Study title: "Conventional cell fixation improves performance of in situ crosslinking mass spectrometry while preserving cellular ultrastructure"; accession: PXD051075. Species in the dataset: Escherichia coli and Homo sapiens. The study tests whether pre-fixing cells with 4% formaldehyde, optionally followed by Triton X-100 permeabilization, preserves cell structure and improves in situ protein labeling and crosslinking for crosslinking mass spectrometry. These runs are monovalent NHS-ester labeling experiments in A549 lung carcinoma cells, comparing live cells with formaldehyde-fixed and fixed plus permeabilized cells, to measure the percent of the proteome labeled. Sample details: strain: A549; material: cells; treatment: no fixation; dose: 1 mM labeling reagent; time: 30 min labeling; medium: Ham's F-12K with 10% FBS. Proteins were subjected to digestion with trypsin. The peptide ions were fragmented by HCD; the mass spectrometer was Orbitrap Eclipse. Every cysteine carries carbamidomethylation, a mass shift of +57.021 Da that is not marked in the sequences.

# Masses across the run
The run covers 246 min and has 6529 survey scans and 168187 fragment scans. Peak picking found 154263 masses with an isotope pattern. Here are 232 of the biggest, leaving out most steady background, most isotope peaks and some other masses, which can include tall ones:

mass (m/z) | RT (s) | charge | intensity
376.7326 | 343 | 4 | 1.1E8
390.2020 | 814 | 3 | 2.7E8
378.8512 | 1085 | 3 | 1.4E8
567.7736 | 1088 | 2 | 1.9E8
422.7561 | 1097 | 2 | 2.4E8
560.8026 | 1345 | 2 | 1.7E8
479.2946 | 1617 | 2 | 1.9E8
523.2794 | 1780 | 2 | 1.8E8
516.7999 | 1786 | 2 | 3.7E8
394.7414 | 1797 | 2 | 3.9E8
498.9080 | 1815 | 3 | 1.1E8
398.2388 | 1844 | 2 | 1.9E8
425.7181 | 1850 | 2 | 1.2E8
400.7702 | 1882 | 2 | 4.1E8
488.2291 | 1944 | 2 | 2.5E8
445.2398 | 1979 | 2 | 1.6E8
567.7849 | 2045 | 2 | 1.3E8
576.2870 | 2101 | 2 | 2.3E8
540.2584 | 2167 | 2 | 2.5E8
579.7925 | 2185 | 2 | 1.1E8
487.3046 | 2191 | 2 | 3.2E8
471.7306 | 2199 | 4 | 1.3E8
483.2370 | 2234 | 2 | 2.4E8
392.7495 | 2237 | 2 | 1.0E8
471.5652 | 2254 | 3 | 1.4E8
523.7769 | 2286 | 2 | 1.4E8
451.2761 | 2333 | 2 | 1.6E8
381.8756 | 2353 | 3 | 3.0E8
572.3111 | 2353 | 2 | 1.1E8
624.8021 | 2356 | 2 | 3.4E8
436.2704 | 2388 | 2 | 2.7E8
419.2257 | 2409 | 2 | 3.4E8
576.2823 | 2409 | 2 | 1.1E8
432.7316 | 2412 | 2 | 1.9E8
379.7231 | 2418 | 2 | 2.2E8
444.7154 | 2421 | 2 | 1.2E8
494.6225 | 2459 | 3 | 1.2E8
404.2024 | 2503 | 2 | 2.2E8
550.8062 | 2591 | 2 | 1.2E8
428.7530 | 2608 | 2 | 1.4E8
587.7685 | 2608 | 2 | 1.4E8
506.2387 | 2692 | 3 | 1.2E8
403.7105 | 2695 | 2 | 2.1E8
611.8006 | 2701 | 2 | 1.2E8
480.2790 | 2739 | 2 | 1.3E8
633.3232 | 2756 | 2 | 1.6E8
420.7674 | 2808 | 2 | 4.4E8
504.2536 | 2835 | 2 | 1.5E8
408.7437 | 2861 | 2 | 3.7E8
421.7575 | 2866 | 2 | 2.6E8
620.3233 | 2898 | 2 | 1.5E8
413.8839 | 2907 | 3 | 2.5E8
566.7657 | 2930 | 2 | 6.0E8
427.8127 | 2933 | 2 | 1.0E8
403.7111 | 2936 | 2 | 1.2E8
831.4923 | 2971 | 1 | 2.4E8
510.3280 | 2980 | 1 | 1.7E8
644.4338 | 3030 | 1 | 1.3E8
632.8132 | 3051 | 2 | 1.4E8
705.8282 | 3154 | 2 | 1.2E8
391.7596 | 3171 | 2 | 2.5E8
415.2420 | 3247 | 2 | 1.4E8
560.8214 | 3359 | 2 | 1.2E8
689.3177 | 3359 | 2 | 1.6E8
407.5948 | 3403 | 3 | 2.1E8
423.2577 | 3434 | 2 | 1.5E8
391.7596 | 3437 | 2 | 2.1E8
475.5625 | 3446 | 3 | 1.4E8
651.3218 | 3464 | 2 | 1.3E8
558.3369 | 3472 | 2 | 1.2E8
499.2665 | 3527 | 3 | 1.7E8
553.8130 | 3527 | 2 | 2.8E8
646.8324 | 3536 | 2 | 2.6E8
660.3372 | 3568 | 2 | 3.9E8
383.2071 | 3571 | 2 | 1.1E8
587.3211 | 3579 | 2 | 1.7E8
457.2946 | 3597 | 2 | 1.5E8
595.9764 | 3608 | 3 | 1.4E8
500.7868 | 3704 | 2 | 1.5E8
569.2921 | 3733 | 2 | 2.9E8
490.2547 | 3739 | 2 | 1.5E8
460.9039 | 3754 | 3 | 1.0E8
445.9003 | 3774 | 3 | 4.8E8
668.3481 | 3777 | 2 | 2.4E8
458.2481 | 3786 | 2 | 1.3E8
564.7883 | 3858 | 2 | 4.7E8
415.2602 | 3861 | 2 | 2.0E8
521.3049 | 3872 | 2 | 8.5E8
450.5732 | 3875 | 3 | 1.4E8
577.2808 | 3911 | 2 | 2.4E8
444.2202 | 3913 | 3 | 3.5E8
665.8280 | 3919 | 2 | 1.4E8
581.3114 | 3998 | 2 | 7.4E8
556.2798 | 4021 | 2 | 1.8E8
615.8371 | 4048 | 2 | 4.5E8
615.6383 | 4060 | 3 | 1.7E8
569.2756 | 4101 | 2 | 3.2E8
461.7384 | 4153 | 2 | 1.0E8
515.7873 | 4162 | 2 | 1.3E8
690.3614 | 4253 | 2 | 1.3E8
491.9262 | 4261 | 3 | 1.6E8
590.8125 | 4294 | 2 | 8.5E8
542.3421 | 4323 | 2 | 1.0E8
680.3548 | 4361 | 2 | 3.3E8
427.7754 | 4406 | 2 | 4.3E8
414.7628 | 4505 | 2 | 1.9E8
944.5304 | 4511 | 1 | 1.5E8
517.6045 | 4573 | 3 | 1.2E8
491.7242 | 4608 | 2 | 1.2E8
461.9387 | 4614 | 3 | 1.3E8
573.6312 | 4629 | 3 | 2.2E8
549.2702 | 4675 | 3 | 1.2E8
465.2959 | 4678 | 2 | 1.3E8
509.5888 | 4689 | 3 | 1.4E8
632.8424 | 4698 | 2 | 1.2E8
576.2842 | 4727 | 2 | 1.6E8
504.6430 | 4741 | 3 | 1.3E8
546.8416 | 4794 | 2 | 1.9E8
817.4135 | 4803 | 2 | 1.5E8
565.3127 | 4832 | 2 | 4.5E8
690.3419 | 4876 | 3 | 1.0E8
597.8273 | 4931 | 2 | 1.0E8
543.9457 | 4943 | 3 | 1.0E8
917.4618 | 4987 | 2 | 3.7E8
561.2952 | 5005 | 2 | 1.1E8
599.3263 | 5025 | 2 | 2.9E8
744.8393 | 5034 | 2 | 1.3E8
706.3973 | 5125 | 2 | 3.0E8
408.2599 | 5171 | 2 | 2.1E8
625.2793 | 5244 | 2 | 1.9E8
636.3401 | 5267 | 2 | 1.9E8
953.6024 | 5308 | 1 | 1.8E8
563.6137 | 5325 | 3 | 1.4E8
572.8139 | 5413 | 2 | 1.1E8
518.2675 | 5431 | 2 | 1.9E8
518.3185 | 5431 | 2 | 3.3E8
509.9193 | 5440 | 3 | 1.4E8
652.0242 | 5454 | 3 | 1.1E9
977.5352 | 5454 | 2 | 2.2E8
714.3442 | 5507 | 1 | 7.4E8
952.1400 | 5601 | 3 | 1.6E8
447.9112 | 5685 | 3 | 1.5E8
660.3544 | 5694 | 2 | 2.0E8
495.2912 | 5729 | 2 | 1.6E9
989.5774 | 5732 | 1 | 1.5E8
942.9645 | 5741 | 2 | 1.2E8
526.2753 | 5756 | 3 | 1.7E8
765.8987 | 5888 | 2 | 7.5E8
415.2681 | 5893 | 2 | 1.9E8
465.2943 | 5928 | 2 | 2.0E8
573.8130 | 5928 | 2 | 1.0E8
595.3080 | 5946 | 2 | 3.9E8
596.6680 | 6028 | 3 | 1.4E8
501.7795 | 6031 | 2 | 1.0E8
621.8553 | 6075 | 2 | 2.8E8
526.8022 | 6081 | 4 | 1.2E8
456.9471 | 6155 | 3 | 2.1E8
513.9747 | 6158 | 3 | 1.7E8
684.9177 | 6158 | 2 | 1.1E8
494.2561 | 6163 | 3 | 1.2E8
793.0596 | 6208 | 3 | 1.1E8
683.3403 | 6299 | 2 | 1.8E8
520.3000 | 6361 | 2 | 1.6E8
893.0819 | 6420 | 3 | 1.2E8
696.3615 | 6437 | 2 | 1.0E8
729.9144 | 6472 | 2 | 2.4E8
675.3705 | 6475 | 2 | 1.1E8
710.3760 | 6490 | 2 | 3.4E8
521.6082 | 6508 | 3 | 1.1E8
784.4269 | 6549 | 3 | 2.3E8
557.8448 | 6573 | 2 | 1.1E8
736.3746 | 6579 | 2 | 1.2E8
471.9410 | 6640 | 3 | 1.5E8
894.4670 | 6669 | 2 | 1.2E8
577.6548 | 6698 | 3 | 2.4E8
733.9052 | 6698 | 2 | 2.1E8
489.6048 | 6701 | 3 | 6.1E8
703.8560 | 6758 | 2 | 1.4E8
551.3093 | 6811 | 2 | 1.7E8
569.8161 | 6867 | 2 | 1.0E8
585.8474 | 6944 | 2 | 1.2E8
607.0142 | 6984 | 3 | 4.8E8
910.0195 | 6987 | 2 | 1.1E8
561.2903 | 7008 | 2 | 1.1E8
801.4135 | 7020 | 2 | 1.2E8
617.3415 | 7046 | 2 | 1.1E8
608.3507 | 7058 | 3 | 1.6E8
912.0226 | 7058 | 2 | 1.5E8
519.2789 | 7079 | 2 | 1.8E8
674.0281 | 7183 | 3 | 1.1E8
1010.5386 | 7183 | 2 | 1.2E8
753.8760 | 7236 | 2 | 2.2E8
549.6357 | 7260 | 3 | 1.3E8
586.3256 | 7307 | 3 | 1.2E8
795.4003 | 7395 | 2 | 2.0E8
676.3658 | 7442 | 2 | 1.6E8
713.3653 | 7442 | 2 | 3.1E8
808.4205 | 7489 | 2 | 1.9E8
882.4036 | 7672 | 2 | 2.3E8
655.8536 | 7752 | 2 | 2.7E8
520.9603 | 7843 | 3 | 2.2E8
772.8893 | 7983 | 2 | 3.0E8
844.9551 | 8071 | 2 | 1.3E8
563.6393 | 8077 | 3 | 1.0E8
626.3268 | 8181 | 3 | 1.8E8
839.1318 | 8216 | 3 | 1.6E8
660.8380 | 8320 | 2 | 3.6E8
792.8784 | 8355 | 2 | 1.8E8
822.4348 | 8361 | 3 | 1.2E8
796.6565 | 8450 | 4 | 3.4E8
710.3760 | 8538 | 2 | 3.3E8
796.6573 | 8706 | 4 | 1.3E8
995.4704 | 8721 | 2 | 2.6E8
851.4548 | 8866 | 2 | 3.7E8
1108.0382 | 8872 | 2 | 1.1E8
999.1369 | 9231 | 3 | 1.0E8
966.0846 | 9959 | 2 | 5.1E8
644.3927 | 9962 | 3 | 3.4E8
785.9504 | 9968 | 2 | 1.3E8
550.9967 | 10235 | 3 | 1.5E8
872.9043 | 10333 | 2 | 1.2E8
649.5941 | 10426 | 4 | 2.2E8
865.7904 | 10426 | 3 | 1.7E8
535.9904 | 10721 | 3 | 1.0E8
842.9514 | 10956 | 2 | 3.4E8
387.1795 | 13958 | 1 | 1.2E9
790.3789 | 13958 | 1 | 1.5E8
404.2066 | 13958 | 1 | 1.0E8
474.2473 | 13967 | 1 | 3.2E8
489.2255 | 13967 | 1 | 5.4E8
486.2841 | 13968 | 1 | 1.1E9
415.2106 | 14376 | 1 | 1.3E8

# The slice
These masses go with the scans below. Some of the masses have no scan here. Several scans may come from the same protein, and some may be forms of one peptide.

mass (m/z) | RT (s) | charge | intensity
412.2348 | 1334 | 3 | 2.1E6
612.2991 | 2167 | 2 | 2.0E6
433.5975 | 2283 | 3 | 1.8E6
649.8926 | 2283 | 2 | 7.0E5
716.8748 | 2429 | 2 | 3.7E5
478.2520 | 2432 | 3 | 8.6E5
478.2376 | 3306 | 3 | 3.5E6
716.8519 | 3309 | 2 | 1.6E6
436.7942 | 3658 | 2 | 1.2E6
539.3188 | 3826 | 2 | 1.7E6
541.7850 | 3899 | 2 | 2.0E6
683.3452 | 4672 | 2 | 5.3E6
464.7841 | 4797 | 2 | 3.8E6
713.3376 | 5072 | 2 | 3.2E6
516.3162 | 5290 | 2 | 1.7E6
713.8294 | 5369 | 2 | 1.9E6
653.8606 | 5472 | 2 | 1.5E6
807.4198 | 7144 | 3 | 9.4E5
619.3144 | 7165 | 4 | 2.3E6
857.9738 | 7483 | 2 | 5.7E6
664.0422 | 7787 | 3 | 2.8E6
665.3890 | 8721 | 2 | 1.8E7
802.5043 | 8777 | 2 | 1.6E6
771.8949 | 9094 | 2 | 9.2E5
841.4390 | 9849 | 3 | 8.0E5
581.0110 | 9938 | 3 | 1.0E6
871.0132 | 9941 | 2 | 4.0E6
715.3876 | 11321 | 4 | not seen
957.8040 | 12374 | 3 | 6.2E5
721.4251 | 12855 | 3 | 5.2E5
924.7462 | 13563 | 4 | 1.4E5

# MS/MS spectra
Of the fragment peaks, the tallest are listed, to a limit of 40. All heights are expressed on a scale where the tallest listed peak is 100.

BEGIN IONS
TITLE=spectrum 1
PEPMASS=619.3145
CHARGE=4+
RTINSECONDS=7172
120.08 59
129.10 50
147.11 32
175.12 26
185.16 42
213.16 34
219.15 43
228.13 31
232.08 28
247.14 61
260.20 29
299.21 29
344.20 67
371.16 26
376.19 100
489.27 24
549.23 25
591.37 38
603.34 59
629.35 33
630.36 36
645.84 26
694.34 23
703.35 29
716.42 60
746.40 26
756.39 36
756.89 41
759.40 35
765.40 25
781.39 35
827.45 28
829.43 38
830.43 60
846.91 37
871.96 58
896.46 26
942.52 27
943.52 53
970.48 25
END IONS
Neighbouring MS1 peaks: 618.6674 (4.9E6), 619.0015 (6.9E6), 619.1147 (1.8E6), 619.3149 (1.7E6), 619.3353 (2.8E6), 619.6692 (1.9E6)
Candidate sequences:
  IGDQASVQNALKDCQDLEDLIK via the M+1 peak (confidence 55%)
  GNPEQTPVLKPEEEAPAPEVGASK (confidence 5%)
  none of these (confidence 40%)
More than one sequence is compatible with the scan.
Protein: Nesprin-1 (SYNE1, Q8NF91), if the peptide is right
Annotated peaks for the leading candidate: 147.11 y1, 260.20 y2, 129.10 y1-18, 827.45 y7-18, 781.39 b8-18

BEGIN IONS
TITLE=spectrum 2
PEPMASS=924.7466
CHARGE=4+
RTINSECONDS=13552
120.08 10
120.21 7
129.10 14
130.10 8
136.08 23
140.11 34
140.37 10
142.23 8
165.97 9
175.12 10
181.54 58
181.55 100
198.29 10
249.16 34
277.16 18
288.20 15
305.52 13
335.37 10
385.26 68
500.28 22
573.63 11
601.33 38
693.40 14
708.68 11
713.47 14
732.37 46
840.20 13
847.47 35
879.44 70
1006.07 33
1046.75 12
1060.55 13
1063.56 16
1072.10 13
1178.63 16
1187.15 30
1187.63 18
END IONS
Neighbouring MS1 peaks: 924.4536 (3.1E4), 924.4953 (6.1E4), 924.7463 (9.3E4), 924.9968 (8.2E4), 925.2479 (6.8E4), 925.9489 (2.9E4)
Candidate sequences:
  YLPPATQVVLISATLPHEILEMTNK[+56.0262]FMTDPIR via the M+1 peak (confidence 40%)
  none of these (confidence 60%)
Protein: Eukaryotic initiation factor 4A-III (EIF4A3, P38919), if the peptide is right
Annotated peaks: 175.12 y1, 288.20 y2, 385.26 y3, 500.28 y4, 601.33 y5, 732.37 y6, 879.44 y7, 1063.56 y8, 277.16 b2, 249.16 a2, 120.08 F immonium, 136.08 Y immonium

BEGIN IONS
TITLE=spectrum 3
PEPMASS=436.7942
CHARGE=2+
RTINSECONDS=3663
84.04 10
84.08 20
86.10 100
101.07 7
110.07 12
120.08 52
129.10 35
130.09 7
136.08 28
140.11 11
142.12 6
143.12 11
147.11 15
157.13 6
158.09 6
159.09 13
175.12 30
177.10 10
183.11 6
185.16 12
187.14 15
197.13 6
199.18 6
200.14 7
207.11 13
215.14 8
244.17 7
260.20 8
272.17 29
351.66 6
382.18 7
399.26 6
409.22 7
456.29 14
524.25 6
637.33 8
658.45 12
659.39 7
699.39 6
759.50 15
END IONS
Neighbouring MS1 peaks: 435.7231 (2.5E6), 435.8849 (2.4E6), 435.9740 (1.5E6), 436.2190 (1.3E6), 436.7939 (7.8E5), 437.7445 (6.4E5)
Candidate sequences:
  ITTK[+56.0262]LLK (confidence 85%)
  none of these (confidence 15%)
Protein: Regulator of nonsense transcripts 1 (UPF1, Q92900) (or a close relative)
Annotated peaks: 147.11 y1, 260.20 y2, 658.45 y5, 759.50 y6, 215.14 b2, 129.10 y1-18, 130.09 y1-17, 197.13 b2-18, 187.14 a2, 399.26 int(TK[+56.0262]L), 84.08 K-17 immonium, 86.10 L/I immonium

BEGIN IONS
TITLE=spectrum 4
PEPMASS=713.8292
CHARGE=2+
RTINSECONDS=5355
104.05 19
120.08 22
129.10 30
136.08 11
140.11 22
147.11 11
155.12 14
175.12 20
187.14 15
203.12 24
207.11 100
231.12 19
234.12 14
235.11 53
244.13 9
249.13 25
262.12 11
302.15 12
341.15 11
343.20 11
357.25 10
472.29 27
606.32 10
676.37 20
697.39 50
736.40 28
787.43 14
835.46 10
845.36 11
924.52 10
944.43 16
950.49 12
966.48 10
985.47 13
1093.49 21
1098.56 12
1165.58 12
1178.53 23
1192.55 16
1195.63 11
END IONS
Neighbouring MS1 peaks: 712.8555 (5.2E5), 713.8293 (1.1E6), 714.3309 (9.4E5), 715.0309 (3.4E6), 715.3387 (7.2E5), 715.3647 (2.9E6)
Candidate sequences:
  SFVDKVGESNN[+0.9840]MV (confidence 40%)
  SFVDKVGESN[+0.9840]NMV (confidence 30%)
  none of these (confidence 30%)
The peaks do not settle the modification site.
Protein: Vesicle transport protein GOT1B (GOLT1B, Q9Y3E0), if the peptide is right
Annotated peaks for the leading candidate: 249.13 y2, 1093.49 y10, 1192.55 y11, 235.11 b2, 676.37 b6, 1178.53 b11, 231.12 y2-18, 207.11 a2, 343.20 int(VDK), 104.05 M immonium, 120.08 F immonium

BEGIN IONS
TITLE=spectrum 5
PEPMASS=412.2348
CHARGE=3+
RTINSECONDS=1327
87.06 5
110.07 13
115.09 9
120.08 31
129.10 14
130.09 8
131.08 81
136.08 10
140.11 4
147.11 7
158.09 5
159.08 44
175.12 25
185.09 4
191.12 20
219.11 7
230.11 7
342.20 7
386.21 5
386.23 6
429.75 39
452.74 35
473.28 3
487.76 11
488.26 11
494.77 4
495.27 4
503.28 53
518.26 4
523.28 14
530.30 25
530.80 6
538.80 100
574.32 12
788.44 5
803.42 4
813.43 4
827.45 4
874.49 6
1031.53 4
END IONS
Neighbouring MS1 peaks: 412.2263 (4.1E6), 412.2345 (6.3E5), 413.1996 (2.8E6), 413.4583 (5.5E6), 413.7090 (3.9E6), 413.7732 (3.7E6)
Candidate sequences: no reliable match

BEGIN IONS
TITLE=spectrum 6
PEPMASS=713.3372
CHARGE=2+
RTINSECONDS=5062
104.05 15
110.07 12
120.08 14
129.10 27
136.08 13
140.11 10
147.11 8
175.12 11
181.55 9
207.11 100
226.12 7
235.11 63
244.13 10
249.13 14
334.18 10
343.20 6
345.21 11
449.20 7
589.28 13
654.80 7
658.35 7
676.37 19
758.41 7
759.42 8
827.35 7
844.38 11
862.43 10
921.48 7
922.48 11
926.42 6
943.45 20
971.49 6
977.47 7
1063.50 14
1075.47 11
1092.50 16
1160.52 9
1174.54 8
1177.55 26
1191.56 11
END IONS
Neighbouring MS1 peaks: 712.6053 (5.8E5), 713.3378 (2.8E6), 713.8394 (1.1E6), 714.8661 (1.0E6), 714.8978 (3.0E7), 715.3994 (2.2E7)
Candidate sequences:
  SFVDKVGESNNMV (confidence 99%)
Protein: Vesicle transport protein GOT1B (GOLT1B, Q9Y3E0)
Annotated peaks: 249.13 y2, 977.47 y9, 1092.50 y10, 1191.56 y11, 235.11 b2, 334.18 b3, 449.20 b4, 676.37 b6, 862.43 b8, 1063.50 b10, 1177.55 b11, 589.28 b11(2+), 654.80 b12(2+), 1075.47 y10-17, 1174.54 y11-17, 658.35 b6-18, 1160.52 b11-17, 207.11 a2, 244.13 int(DK), 343.20 int(VDK), 104.05 M immonium, 120.08 F immonium

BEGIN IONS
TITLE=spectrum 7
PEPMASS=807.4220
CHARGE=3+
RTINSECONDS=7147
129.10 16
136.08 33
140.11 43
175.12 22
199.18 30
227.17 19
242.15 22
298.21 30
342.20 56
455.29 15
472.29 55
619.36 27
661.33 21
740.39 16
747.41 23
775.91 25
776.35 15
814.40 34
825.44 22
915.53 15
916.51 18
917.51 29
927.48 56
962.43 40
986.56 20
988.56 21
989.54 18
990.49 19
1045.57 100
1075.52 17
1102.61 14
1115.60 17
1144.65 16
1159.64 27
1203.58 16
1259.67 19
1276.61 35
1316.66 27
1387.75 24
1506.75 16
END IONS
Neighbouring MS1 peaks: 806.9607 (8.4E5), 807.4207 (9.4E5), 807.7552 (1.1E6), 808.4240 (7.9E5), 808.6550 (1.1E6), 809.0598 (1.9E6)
Candidate sequences:
  NRVQNMALYADVGGK[+56.0262]QFPVTR (confidence 90%)
Protein: Translocon-associated protein subunit delta (SSR4, P51571)
Annotated peaks: 175.12 y1, 472.29 y4, 619.36 y5, 747.41 y6, 988.56 y8, 1045.57 y9, 1144.65 y10, 1259.67 y11, 814.40 b7, 927.48 b8, 1276.61 b11, 242.15 int(GK[+56.0262]), 136.08 Y immonium

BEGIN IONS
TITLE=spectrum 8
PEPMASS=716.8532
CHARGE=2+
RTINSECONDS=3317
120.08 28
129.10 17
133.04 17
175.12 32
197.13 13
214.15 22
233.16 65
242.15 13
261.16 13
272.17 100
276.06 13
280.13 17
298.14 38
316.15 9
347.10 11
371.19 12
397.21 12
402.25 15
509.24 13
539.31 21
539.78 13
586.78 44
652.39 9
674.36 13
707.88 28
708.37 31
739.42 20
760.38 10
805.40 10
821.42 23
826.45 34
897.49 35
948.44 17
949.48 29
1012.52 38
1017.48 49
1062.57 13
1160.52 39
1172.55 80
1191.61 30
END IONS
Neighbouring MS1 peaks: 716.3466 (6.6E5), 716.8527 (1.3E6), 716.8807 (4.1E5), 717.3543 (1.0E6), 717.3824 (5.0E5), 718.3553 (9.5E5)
Candidate sequences:
  FICDASSLHQVR (confidence 99%)
Protein: Translational activator of cytochrome c oxidase 1 (TACO1, Q9BSH4)
Annotated peaks: 175.12 y1, 402.25 y3, 539.31 y4, 652.39 y5, 739.42 y6, 826.45 y7, 897.49 y8, 1012.52 y9, 1172.55 y10, 586.78 y10(2+), 261.16 b2, 233.16 a2, 276.06 int(CD), 347.10 int(CDA), 120.08 F immonium, 133.04 C(cam) immonium

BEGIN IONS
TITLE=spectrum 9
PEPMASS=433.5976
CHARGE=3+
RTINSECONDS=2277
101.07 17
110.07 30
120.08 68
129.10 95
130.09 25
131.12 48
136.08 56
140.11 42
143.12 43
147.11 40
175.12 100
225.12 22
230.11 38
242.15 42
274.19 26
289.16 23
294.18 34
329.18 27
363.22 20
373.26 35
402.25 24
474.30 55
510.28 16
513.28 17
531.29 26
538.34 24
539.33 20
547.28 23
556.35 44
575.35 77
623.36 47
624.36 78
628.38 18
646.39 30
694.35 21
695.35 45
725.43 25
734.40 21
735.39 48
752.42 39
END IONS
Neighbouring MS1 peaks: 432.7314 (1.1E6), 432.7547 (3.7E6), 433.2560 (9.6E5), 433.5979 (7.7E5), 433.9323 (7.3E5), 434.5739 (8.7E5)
Candidate sequences:
  KVLQSPATTVVR (confidence 99%)
Protein: Polyribonucleotide nucleotidyltransferase 1, mitochondrial (PNPT1, Q8TCS8)
Annotated peaks: 175.12 y1, 274.19 y2, 373.26 y3, 474.30 y4, 575.35 y5, 646.39 y6, 556.35 b5, 628.38 y6-18, 725.43 y7-18, 363.22 y7-18(2+), 538.34 b5-18, 329.18 int(LQS), 101.07 Q immonium

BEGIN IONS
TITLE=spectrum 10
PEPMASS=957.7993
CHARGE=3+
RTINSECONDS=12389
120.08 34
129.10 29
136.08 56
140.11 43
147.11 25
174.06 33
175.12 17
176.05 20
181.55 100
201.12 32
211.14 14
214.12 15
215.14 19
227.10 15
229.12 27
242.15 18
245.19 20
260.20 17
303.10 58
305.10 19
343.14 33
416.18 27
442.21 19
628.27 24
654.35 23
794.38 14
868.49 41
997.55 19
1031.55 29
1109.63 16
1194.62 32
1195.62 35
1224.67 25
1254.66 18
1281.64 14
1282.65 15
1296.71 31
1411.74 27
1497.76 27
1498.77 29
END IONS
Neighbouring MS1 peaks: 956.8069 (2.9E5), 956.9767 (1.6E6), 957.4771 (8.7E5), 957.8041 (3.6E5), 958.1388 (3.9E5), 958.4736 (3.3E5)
Candidate sequences:
  ILRDIEQYYSTQIDEMPMN[+0.9840]VADLI (confidence 50%)
  none of these (confidence 50%)
Protein: Eukaryotic initiation factor 4A-III (EIF4A3, P38919), if the peptide is right
Annotated peaks: 245.19 y2, 868.49 b7, 1031.55 b8, 1194.62 b9, 1281.64 b10, 136.08 Y immonium, 1195.62 b9 13C, 1282.65 b10 13C

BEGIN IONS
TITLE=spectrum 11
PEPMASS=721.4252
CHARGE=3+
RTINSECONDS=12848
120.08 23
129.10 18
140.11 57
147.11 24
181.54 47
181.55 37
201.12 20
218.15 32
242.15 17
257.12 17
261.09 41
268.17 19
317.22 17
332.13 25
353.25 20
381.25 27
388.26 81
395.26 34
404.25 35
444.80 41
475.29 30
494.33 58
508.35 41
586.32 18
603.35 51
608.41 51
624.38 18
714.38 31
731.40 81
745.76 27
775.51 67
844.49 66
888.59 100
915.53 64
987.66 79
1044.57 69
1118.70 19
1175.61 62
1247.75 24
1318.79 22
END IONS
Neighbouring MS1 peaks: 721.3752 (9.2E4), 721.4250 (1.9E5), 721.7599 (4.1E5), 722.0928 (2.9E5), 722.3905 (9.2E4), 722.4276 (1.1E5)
Candidate sequences:
  LPGIPIK[+56.0262]IVMEAIQQASVAK (confidence 80%)
  none of these (confidence 20%)
Protein: Polyribonucleotide nucleotidyltransferase 1, mitochondrial (PNPT1, Q8TCS8), if the peptide is right
Annotated peaks: 147.11 y1, 218.15 y2, 317.22 y3, 404.25 y4, 475.29 y5, 603.35 y6, 731.40 y7, 844.49 y8, 915.53 y9, 1044.57 y10, 1175.61 y11, 268.17 b3, 381.25 b4, 775.51 b7, 388.26 b7(2+), 888.59 b8, 444.80 b8(2+), 987.66 b9, 494.33 b9(2+), 1118.70 b10, 1247.75 b11, 624.38 b11(2+), 1318.79 b12, 129.10 y1-18, 201.12 y2-17, 586.32 y6-17, 714.38 y7-17, 353.25 a4, 242.15 int(IQ), 257.12 int(QQ), 261.09 int(ME), 332.13 int(MEA), 395.26 int(PIK[+56.0262]), 508.35 int(IPIK[+56.0262])

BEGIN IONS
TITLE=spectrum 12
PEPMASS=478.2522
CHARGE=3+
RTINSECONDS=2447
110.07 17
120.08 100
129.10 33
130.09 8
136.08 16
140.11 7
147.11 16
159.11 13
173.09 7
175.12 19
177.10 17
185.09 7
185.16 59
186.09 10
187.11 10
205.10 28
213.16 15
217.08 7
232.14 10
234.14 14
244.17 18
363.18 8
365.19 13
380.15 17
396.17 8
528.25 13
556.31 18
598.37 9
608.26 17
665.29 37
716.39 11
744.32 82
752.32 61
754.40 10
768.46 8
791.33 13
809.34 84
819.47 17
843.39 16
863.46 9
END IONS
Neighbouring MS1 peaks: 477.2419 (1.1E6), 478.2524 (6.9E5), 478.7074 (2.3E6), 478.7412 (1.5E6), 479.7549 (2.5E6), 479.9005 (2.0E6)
Candidate sequences:
  ANSPSLFGTEGKPK (confidence 90%)
Protein: SH3 domain-containing kinase-binding protein 1 (SH3KBP1, Q96B97)
Annotated peaks: 147.11 y1, 244.17 y2, 716.39 y7, 863.46 y8, 186.09 b2, 129.10 y1-18, 130.09 y1-17, 120.08 F immonium
Probably co-isolated: FGSGMNMGR (2+, m/z 478.71): 175.12 y1, 205.10 b2, 232.14 y2, 363.18 y3, 608.26 y5, 665.29 y6, 752.32 y7, 809.34 y8

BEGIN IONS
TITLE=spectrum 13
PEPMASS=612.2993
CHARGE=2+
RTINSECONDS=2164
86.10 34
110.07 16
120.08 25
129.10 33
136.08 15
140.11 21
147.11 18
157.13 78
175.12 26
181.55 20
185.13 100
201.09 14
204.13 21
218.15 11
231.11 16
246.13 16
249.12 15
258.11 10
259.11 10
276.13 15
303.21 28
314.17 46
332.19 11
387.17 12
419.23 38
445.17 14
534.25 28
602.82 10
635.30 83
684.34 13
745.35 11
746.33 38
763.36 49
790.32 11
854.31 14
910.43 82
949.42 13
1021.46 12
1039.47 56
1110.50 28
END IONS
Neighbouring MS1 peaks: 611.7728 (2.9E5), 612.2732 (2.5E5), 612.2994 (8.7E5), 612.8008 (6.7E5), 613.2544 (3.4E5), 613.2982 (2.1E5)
Candidate sequences:
  LAEFQTDSQGK (confidence 99%)
Protein: Dipeptidyl peptidase 9 (DPP9, Q86TI2)
Annotated peaks: 147.11 y1, 204.13 y2, 332.19 y3, 419.23 y4, 534.25 y5, 635.30 y6, 763.36 y7, 910.43 y8, 1039.47 y9, 1110.50 y10, 185.13 b2, 314.17 b3, 129.10 y1-18, 745.35 y7-18, 746.33 y7-17, 1021.46 y9-18, 157.13 a2, 201.09 int(AE), 276.13 int(FQ), 86.10 L/I immonium, 120.08 F immonium

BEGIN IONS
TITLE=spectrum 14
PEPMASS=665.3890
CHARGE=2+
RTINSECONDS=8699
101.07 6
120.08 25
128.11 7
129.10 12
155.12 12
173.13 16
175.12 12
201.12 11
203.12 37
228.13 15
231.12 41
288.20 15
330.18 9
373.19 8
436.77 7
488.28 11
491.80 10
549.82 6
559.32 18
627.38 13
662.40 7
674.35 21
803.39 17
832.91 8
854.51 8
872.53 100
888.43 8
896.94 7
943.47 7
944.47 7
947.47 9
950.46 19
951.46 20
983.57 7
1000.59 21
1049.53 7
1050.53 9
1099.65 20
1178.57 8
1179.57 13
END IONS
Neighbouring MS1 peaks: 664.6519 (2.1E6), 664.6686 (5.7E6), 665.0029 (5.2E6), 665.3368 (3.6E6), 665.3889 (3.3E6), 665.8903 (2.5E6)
Candidate sequences:
  VMVQPINLIFR (confidence 99%)
Protein: Small nuclear ribonucleoprotein E (SNRPE, P62304)
Annotated peaks: 175.12 y1, 662.40 y5, 872.53 y7, 436.77 y7(2+), 1000.59 y8, 1099.65 y9, 231.12 b2, 330.18 b3, 983.57 y8-17, 203.12 a2, 228.13 int(VQ), 101.07 Q immonium, 120.08 F immonium
Probably co-isolated: VTQDELKEVFEDAAEIR (3+, m/z 664.67): 201.12 b2, 288.20 y2, 488.28 y4, 559.32 y5, 674.35 y6, 803.39 y7, 943.47 b8, 950.46 y8, 1049.53 y9, 1178.57 y10

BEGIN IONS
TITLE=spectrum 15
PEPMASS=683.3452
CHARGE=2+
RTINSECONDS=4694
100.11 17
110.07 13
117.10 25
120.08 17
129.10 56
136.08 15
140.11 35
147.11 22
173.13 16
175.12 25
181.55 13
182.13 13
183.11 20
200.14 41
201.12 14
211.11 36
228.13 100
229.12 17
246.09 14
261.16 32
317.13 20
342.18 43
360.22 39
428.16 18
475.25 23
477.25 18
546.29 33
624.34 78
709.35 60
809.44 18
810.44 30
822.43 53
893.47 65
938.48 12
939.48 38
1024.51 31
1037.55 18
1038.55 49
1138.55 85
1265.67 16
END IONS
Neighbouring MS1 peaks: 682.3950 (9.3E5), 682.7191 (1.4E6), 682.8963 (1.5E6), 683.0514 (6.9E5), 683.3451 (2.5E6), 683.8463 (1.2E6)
Candidate sequences:
  VQNMALYADVGGK (confidence 99%)
Protein: Translocon-associated protein subunit delta (SSR4, P51571)
Annotated peaks: 147.11 y1, 261.16 y3, 360.22 y4, 475.25 y5, 546.29 y6, 709.35 y7, 822.43 y8, 893.47 y9, 1024.51 y10, 1138.55 y11, 228.13 b2, 342.18 b3, 129.10 y1-18, 211.11 b2-17, 200.14 a2, 246.09 int(NM), 317.13 int(NMA), 136.08 Y immonium

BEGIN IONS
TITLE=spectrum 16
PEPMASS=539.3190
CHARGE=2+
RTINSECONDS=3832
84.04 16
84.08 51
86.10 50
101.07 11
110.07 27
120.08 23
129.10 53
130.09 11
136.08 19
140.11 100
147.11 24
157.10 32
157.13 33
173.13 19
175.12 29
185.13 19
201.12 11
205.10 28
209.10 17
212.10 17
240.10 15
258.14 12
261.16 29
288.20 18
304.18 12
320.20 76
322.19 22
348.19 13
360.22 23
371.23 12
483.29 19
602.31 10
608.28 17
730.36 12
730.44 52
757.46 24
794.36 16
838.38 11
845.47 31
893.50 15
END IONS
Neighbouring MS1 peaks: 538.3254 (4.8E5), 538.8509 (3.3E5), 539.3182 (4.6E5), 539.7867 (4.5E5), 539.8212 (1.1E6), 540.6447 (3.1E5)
Candidate sequences:
  K[+56.0262]YSGLIVNK (confidence 85%)
  none of these (confidence 15%)
Protein: Dipeptidyl peptidase 9 (DPP9, Q86TI2)
Annotated peaks: 147.11 y1, 261.16 y2, 360.22 y3, 730.44 y7, 893.50 y8, 348.19 b2, 129.10 y1-18, 130.09 y1-17, 157.13 a1, 320.20 a2, 258.14 int(SGL), 371.23 int(SGLI), 84.08 K-17 immonium, 86.10 L/I immonium, 136.08 Y immonium

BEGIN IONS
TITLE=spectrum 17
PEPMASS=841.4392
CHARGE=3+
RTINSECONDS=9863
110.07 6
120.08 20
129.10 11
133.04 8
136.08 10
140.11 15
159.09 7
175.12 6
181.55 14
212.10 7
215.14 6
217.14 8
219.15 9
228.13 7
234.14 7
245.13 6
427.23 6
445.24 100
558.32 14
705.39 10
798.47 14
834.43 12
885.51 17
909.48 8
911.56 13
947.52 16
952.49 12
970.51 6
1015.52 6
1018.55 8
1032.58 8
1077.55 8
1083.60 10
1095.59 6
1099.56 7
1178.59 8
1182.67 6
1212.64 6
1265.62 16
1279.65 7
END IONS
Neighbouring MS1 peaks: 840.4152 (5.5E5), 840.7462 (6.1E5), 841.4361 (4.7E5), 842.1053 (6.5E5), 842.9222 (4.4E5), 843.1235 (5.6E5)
Candidate sequences:
  KK[+56.0262]LDSLGLCSVSCALEFIPNSK (confidence 65%)
  K[+56.0262]KLDSLGLCSVSCALEFIPNSK (confidence 25%)
The peaks do not settle the modification site.
Protein: Translational activator of cytochrome c oxidase 1 (TACO1, Q9BSH4)
Annotated peaks for the leading candidate: 234.14 y2, 445.24 y4, 558.32 y5, 705.39 y6, 834.43 y7, 947.52 y8, 1018.55 y9, 1178.59 y10, 1265.62 y11, 798.47 b7, 911.56 b8, 129.10 y1-18, 427.23 y4-18, 212.10 int(PN), 120.08 F immonium, 133.04 C(cam) immonium

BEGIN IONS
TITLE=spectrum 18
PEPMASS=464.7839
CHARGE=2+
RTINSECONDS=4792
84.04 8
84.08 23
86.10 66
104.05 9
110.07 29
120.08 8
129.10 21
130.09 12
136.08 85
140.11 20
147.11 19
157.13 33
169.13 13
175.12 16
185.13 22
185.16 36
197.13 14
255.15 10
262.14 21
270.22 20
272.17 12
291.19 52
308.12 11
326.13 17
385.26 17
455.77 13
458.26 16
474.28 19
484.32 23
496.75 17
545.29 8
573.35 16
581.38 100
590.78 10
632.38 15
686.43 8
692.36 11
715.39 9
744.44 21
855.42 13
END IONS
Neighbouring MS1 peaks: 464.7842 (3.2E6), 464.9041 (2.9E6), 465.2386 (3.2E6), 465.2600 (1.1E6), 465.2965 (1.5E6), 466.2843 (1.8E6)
Candidate sequences:
  ALYPVIPR (confidence 99%)
Protein: Polyribonucleotide nucleotidyltransferase 1, mitochondrial (PNPT1, Q8TCS8)
Annotated peaks: 175.12 y1, 272.17 y2, 385.26 y3, 484.32 y4, 581.38 y5, 291.19 y5(2+), 744.44 y6, 185.13 b2, 255.15 y2-17, 157.13 a2, 169.13 int(PV-28), 197.13 int(PV), 86.10 L/I immonium, 136.08 Y immonium

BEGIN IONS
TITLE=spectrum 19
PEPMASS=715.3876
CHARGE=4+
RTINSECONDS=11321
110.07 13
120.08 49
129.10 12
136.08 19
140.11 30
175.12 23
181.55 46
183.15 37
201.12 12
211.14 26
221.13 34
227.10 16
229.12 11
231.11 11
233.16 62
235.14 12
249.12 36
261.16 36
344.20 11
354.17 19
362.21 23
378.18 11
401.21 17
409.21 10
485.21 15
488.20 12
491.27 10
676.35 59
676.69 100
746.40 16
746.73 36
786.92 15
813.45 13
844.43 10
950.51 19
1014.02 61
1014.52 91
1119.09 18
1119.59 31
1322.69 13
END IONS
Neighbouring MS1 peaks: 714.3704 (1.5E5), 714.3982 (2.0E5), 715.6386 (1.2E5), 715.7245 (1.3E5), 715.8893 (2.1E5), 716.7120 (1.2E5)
Candidate sequences:
  LFTFLPLPEIDHIMQLHVK[+56.0262]EPER (confidence 75%)
  none of these (confidence 25%)
Protein: Tyrosine--tRNA ligase, mitochondrial (YARS2, Q9Y2Z4), if the peptide is right
Annotated peaks: 175.12 y1, 401.21 y3, 813.45 y6, 950.51 y7, 1322.69 y10, 786.92 y12(2+), 844.43 y13(2+), 1014.02 y16(2+), 676.35 y16(3+), 1119.09 y18(2+), 746.40 y18(3+), 261.16 b2, 362.21 b3, 344.20 b3-18, 491.27 b4-18, 233.16 a2, 183.15 int(LP-28), 201.12 int(ID-28), 211.14 int(LP), 221.13 int(FT-28), 227.10 int(PE), 229.12 int(ID), 231.11 int(FT-18), 249.12 int(FT), 110.07 H immonium, 120.08 F immonium, 676.69 y16(3+) 13C, 746.73 y18(3+) 13C, 1014.52 y16(2+) 13C, 1119.59 y18(2+) 13C

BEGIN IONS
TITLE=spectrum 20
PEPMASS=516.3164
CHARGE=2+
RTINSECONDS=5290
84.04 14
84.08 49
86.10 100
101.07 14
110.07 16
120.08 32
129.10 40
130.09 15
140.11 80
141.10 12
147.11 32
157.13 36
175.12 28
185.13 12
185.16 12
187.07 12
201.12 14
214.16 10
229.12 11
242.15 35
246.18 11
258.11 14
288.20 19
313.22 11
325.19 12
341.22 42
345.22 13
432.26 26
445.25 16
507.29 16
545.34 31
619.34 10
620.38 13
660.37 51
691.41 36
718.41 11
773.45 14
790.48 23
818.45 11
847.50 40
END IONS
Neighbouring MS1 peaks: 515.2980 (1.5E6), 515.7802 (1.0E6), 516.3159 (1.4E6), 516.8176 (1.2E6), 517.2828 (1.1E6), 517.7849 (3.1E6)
Candidate sequences:
  K[+56.0262]GVAINFVK (confidence 80%)
  [+56.0262]-KGVAINFVK (confidence 10%)
The peaks do not settle the modification site.
Protein: Eukaryotic initiation factor 4A-III (EIF4A3, P38919)
Annotated peaks for the leading candidate: 147.11 y1, 246.18 y2, 507.29 y4, 620.38 y5, 691.41 y6, 790.48 y7, 847.50 y8, 242.15 b2, 341.22 b3, 129.10 y1-18, 130.09 y1-17, 773.45 y7-17, 157.13 a1, 214.16 a2, 313.22 a3, 185.13 int(AI), 84.08 K-17 immonium, 86.10 L/I immonium, 120.08 F immonium

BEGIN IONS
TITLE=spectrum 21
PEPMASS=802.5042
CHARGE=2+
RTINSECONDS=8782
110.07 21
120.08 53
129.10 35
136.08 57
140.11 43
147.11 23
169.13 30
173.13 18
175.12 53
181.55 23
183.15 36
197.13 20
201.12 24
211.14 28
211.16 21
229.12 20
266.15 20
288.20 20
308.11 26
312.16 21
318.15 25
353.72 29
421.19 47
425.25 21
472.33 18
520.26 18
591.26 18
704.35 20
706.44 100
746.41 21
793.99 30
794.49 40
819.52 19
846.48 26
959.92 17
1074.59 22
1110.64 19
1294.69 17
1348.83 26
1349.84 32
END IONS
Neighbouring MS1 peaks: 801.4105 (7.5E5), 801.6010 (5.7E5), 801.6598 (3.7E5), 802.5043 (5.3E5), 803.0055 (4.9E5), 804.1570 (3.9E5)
Candidate sequences:
  RVPVLGSLLNLPGIR (confidence 60%)
  none of these (confidence 40%)
Protein: Vesicle transport protein GOT1B (GOLT1B, Q9Y3E0), if the peptide is right
Annotated peaks: 175.12 y1, 288.20 y2, 1348.83 y13, 425.25 y4-17, 706.44 b14-18(2+), 793.99 parent-17(2+), 794.49 parent-17(2+) 13C, 1349.84 y13 13C

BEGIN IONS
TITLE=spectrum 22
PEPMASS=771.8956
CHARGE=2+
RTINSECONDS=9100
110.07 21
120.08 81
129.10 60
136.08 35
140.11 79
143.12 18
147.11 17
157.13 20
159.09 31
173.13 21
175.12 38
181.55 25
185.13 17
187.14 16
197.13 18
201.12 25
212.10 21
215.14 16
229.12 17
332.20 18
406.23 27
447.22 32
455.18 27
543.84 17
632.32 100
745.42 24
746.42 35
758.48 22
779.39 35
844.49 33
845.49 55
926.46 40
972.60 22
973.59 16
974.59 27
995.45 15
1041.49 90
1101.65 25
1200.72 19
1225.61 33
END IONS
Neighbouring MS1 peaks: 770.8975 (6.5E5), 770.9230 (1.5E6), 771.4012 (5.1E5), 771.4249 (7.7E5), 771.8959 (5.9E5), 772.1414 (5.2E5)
Candidate sequences:
  GLFK[+56.0262]DFFPETGTK (confidence 90%)
Protein: Tyrosine--tRNA ligase, mitochondrial (YARS2, Q9Y2Z4)
Annotated peaks: 147.11 y1, 406.23 y4, 632.32 y6, 779.39 y7, 926.46 y8, 1041.49 y9, 1225.61 y10, 129.10 y1-18, 143.12 a2, 447.22 int(FK[+56.0262]D), 120.08 F immonium

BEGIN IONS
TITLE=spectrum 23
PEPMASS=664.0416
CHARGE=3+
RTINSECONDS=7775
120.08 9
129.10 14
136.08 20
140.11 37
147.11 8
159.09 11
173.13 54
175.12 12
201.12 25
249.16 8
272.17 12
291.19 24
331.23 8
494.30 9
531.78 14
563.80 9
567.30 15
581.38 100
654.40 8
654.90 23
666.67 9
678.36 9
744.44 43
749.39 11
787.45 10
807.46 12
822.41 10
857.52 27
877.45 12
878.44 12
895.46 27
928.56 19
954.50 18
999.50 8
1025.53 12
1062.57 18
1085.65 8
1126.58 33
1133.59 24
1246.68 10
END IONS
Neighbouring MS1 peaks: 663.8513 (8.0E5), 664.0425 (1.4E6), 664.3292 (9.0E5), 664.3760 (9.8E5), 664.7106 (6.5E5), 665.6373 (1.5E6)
Relative to scan 18, the neutral mass is about 1061.55 Da heavier. Shared peaks include that scan's y1, y2, y5, y5(2+) and y6. Moved by the same mass: scan 18's b2 to 1246.68 (b12 here).
Candidate sequences:
  ELGHGALAEK[+56.0262]ALYPVIPR (confidence 90%)
Protein: Polyribonucleotide nucleotidyltransferase 1, mitochondrial (PNPT1, Q8TCS8)
Annotated peaks: 175.12 y1, 272.17 y2, 581.38 y5, 291.19 y5(2+), 744.44 y6, 857.52 y7, 928.56 y8, 678.36 b7, 749.39 b8, 878.44 b9, 531.78 b10(2+), 1133.59 b11, 567.30 b11(2+), 1246.68 b12, 136.08 Y immonium

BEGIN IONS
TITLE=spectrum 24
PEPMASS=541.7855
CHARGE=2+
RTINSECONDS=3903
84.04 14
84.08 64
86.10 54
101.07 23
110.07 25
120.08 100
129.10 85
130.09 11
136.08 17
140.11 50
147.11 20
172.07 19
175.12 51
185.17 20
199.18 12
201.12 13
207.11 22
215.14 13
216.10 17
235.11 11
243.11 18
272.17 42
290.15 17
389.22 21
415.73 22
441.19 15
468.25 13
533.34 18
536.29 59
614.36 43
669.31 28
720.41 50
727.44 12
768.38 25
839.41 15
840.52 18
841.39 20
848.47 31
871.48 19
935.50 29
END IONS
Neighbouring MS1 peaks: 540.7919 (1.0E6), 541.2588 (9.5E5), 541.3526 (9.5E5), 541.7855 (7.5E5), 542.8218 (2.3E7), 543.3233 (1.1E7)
Candidate sequences:
  FSQK[+56.0262]FVDR (confidence 90%)
Protein: Double-strand break repair protein MRE11 (MRE11, P49959)
Annotated peaks: 175.12 y1, 290.15 y2, 389.22 y3, 536.29 y4, 720.41 y5, 848.47 y6, 935.50 y7, 468.25 y7(2+), 235.11 b2, 415.73 y6-18(2+), 207.11 a2, 84.04 Q-17 immonium, 101.07 Q immonium, 120.08 F immonium

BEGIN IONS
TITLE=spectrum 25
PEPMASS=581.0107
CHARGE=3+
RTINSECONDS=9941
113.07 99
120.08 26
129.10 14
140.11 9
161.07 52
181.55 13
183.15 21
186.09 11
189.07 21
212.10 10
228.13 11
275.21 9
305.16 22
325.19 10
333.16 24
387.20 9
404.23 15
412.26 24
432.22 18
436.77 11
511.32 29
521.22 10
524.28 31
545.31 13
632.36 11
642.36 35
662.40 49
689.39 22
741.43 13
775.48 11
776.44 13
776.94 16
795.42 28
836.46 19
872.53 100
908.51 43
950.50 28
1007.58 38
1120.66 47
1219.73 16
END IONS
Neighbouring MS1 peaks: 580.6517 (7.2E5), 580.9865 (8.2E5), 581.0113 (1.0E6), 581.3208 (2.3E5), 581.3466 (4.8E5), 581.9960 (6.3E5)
Relative to scan 14, this peptide measures about 411.25 Da heavier. Recurring here: that scan's y5, y7 and y7(2+). Moved by the same mass: that scan's b2 to 642.36 (b5 here), b3 to 741.43 (b6 here).
Candidate sequences:
  VQK[+56.0262]VMVQPINLIFR (confidence 85%)
  none of these (confidence 15%)
Protein: Small nuclear ribonucleoprotein E (SNRPE, P62304)
Annotated peaks: 662.40 y5, 775.48 y6, 872.53 y7, 436.77 y7(2+), 228.13 b2, 412.26 b3, 511.32 b4, 642.36 b5, 741.43 b6, 305.16 y2-17, 325.19 int(VQP), 120.08 F immonium

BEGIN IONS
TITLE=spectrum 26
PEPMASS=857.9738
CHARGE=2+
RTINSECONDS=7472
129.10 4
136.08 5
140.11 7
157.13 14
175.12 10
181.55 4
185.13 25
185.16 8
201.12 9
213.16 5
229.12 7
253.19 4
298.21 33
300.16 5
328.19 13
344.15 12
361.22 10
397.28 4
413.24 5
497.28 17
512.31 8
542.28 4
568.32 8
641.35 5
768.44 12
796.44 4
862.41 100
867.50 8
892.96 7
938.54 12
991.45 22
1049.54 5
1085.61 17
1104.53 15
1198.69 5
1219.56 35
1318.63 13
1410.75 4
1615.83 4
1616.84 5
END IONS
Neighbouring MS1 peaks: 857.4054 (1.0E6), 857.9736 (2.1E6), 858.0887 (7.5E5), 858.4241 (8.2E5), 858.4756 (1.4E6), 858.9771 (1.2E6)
Candidate sequences:
  DELVK[+56.0262]LIADMGISVR (confidence 30%)
  TPQAVALSSKSGLSRGR (confidence 5%)
  none of these (confidence 65%)
More than one sequence is compatible with the scan.
Protein: Arsenate reductase (arsC, P0AB96, Escherichia coli), if the peptide is right
Annotated peaks for the leading candidate: 175.12 y1, 361.22 y3, 641.35 b5

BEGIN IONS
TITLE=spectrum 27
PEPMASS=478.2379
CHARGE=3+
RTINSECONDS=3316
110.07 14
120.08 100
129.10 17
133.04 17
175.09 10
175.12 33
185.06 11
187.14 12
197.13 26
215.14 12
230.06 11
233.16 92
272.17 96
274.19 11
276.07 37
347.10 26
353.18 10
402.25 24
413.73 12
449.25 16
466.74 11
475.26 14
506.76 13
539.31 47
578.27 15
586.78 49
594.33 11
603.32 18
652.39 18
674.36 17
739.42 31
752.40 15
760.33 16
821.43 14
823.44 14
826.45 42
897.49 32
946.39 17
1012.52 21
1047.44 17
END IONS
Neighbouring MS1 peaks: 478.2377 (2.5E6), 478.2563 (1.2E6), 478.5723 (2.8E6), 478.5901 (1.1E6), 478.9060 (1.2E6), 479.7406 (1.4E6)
Same neutral mass as scan 8, in a different charge state and at about the same time. Shared peaks include scan 8's y3, y4, y5, y6, y7, y8, y9 and y10(2+).
Candidate sequences:
  FICDASSLHQVR (confidence 99%)
Protein: Translational activator of cytochrome c oxidase 1 (TACO1, Q9BSH4)
Annotated peaks: 175.12 y1, 274.19 y2, 402.25 y3, 539.31 y4, 652.39 y5, 739.42 y6, 826.45 y7, 413.73 y7(2+), 897.49 y8, 449.25 y8(2+), 1012.52 y9, 506.76 y9(2+), 586.78 y10(2+), 578.27 y10-17(2+), 233.16 a2, 276.07 int(CD), 347.10 int(CDA), 110.07 H immonium, 120.08 F immonium, 133.04 C(cam) immonium
Probably co-isolated: QIEIQFAQGDRK (3+, m/z 478.26): 475.26 y4, 603.32 y5, 674.36 y6, 821.43 y7

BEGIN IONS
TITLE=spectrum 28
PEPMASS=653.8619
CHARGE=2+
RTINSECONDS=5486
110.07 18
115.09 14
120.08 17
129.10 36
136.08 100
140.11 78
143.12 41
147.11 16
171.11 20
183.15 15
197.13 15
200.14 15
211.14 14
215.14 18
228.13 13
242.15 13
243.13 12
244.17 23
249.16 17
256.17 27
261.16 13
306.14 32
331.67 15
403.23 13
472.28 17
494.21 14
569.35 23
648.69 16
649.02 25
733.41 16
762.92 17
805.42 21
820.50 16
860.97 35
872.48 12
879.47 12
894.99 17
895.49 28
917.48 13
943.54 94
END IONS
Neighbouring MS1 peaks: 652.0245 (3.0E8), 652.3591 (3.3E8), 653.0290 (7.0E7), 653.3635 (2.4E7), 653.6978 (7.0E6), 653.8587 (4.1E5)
Candidate sequences:
  AK[+56.0262]FVGPGGYNLK (confidence 40%)
  none of these (confidence 60%)
Protein: Polyribonucleotide nucleotidyltransferase 1, mitochondrial (PNPT1, Q8TCS8), if the peptide is right
Annotated peaks: 147.11 y1, 805.42 y8, 256.17 b2, 403.23 b3, 129.10 y1-18, 120.08 F immonium, 136.08 Y immonium

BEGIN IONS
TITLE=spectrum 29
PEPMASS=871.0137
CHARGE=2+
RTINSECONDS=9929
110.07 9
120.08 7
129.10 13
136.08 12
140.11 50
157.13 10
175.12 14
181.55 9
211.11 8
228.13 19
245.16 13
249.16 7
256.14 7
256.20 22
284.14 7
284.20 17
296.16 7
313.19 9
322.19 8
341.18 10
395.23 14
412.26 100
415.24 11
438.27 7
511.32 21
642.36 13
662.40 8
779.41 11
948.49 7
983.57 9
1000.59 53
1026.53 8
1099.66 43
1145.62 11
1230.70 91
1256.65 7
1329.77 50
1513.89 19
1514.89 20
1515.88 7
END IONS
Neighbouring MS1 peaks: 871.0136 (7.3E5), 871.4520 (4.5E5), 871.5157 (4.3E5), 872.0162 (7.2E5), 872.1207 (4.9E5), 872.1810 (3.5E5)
Same neutral mass as scan 25, in a different charge state and at about the same time. Shared peaks include scan 25's b2, b3, b4, b5 and y5.
Candidate sequences:
  VQK[+56.0262]VMVQPINLIFR (confidence 90%)
Protein: Small nuclear ribonucleoprotein E (SNRPE, P62304)
Annotated peaks: 175.12 y1, 322.19 y2, 662.40 y5, 1000.59 y8, 1099.66 y9, 1230.70 y10, 1329.77 y11, 1513.89 y12, 228.13 b2, 412.26 b3, 511.32 b4, 642.36 b5, 983.57 y8-17, 211.11 b2-17, 395.23 b3-17, 256.20 int(K[+56.0262]V-28), 284.20 int(K[+56.0262]V), 313.19 int(QK[+56.0262]), 415.24 int(K[+56.0262]VM), 438.27 int(VQPI), 120.08 F immonium, 1514.89 y12 13C

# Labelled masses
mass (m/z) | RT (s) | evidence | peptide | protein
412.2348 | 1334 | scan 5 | unknown | -
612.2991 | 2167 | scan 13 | LAEFQTDSQGK | DPP9
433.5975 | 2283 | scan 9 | KVLQSPATTVVR | PNPT1
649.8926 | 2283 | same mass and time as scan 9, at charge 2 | KVLQSPATTVVR | PNPT1
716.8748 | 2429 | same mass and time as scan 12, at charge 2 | ANSPSLFGTEGKPK | SH3KBP1
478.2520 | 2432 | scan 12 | ANSPSLFGTEGKPK | SH3KBP1
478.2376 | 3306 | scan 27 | FICDASSLHQVR | TACO1
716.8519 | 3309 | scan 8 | FICDASSLHQVR | TACO1
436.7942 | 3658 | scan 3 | ITTK[+56.0262]LLK | UPF1 (or a close relative)
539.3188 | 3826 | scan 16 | K[+56.0262]YSGLIVNK | DPP9
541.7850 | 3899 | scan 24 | FSQK[+56.0262]FVDR | MRE11
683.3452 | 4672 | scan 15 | VQNMALYADVGGK | SSR4
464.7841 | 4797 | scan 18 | ALYPVIPR | PNPT1
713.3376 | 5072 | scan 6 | SFVDKVGESNNMV | GOLT1B
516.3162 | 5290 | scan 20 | K[+56.0262]GVAINFVK (site uncertain) | EIF4A3
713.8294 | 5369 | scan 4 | SFVDKVGESNN[+0.9840]MV (only a guess) | GOLT1B, if the peptide is right
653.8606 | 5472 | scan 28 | AK[+56.0262]FVGPGGYNLK (only a guess) | PNPT1, if the peptide is right
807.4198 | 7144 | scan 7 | NRVQNMALYADVGGK[+56.0262]QFPVTR | SSR4
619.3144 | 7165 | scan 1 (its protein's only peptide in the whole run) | IGDQASVQNALKDCQDLEDLIK via the M+1 peak (uncertain) | SYNE1, if the peptide is right (rests on one peptide)
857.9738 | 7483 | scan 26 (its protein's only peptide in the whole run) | DELVK[+56.0262]LIADMGISVR (only a guess) | arsC, if the peptide is right (rests on one peptide)
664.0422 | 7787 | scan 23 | ELGHGALAEK[+56.0262]ALYPVIPR | PNPT1
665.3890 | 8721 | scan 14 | VMVQPINLIFR | SNRPE
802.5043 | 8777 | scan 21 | RVPVLGSLLNLPGIR (uncertain) | GOLT1B, if the peptide is right
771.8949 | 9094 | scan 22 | GLFK[+56.0262]DFFPETGTK | YARS2
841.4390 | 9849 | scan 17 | KK[+56.0262]LDSLGLCSVSCALEFIPNSK (site uncertain) | TACO1
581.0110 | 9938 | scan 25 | VQK[+56.0262]VMVQPINLIFR | SNRPE
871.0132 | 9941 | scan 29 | VQK[+56.0262]VMVQPINLIFR | SNRPE
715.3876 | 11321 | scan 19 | LFTFLPLPEIDHIMQLHVK[+56.0262]EPER (uncertain) | YARS2, if the peptide is right
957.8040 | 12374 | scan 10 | ILRDIEQYYSTQIDEMPMN[+0.9840]VADLI (uncertain) | EIF4A3, if the peptide is right
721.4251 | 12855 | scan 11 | LPGIPIK[+56.0262]IVMEAIQQASVAK (uncertain) | PNPT1, if the peptide is right
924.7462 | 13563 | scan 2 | YLPPATQVVLISATLPHEILEMTNK[+56.0262]FMTDPIR via the M+1 peak (only a guess) | EIF4A3, if the peptide is right

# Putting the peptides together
- Scans 7 and 15: 2 peptides of Translocon-associated protein subunit delta (SSR4, P51571). These scans cover residues 59-79 of its 173 residues.
- Scans 8, 17 and 27: 2 peptides of Translational activator of cytochrome c oxidase 1 (TACO1, Q9BSH4). These scans cover residues 232-265 of its 297 residues.
- Scans 9, 18 and 23: 3 peptides of Polyribonucleotide nucleotidyltransferase 1, mitochondrial (PNPT1, Q8TCS8). These scans cover residues 447-464 and 750-761 of its 783 residues. Scans 11 and 28 may belong here too.
- Scans 13 and 16: 2 peptides of Dipeptidyl peptidase 9 (DPP9, Q86TI2). These scans cover residues 43-51 and 319-329 of its 863 residues.
- Scans 14, 25 and 29: 2 peptides of Small nuclear ribonucleoprotein E (SNRPE, P62304). These scans cover residues 10-23 of its 92 residues.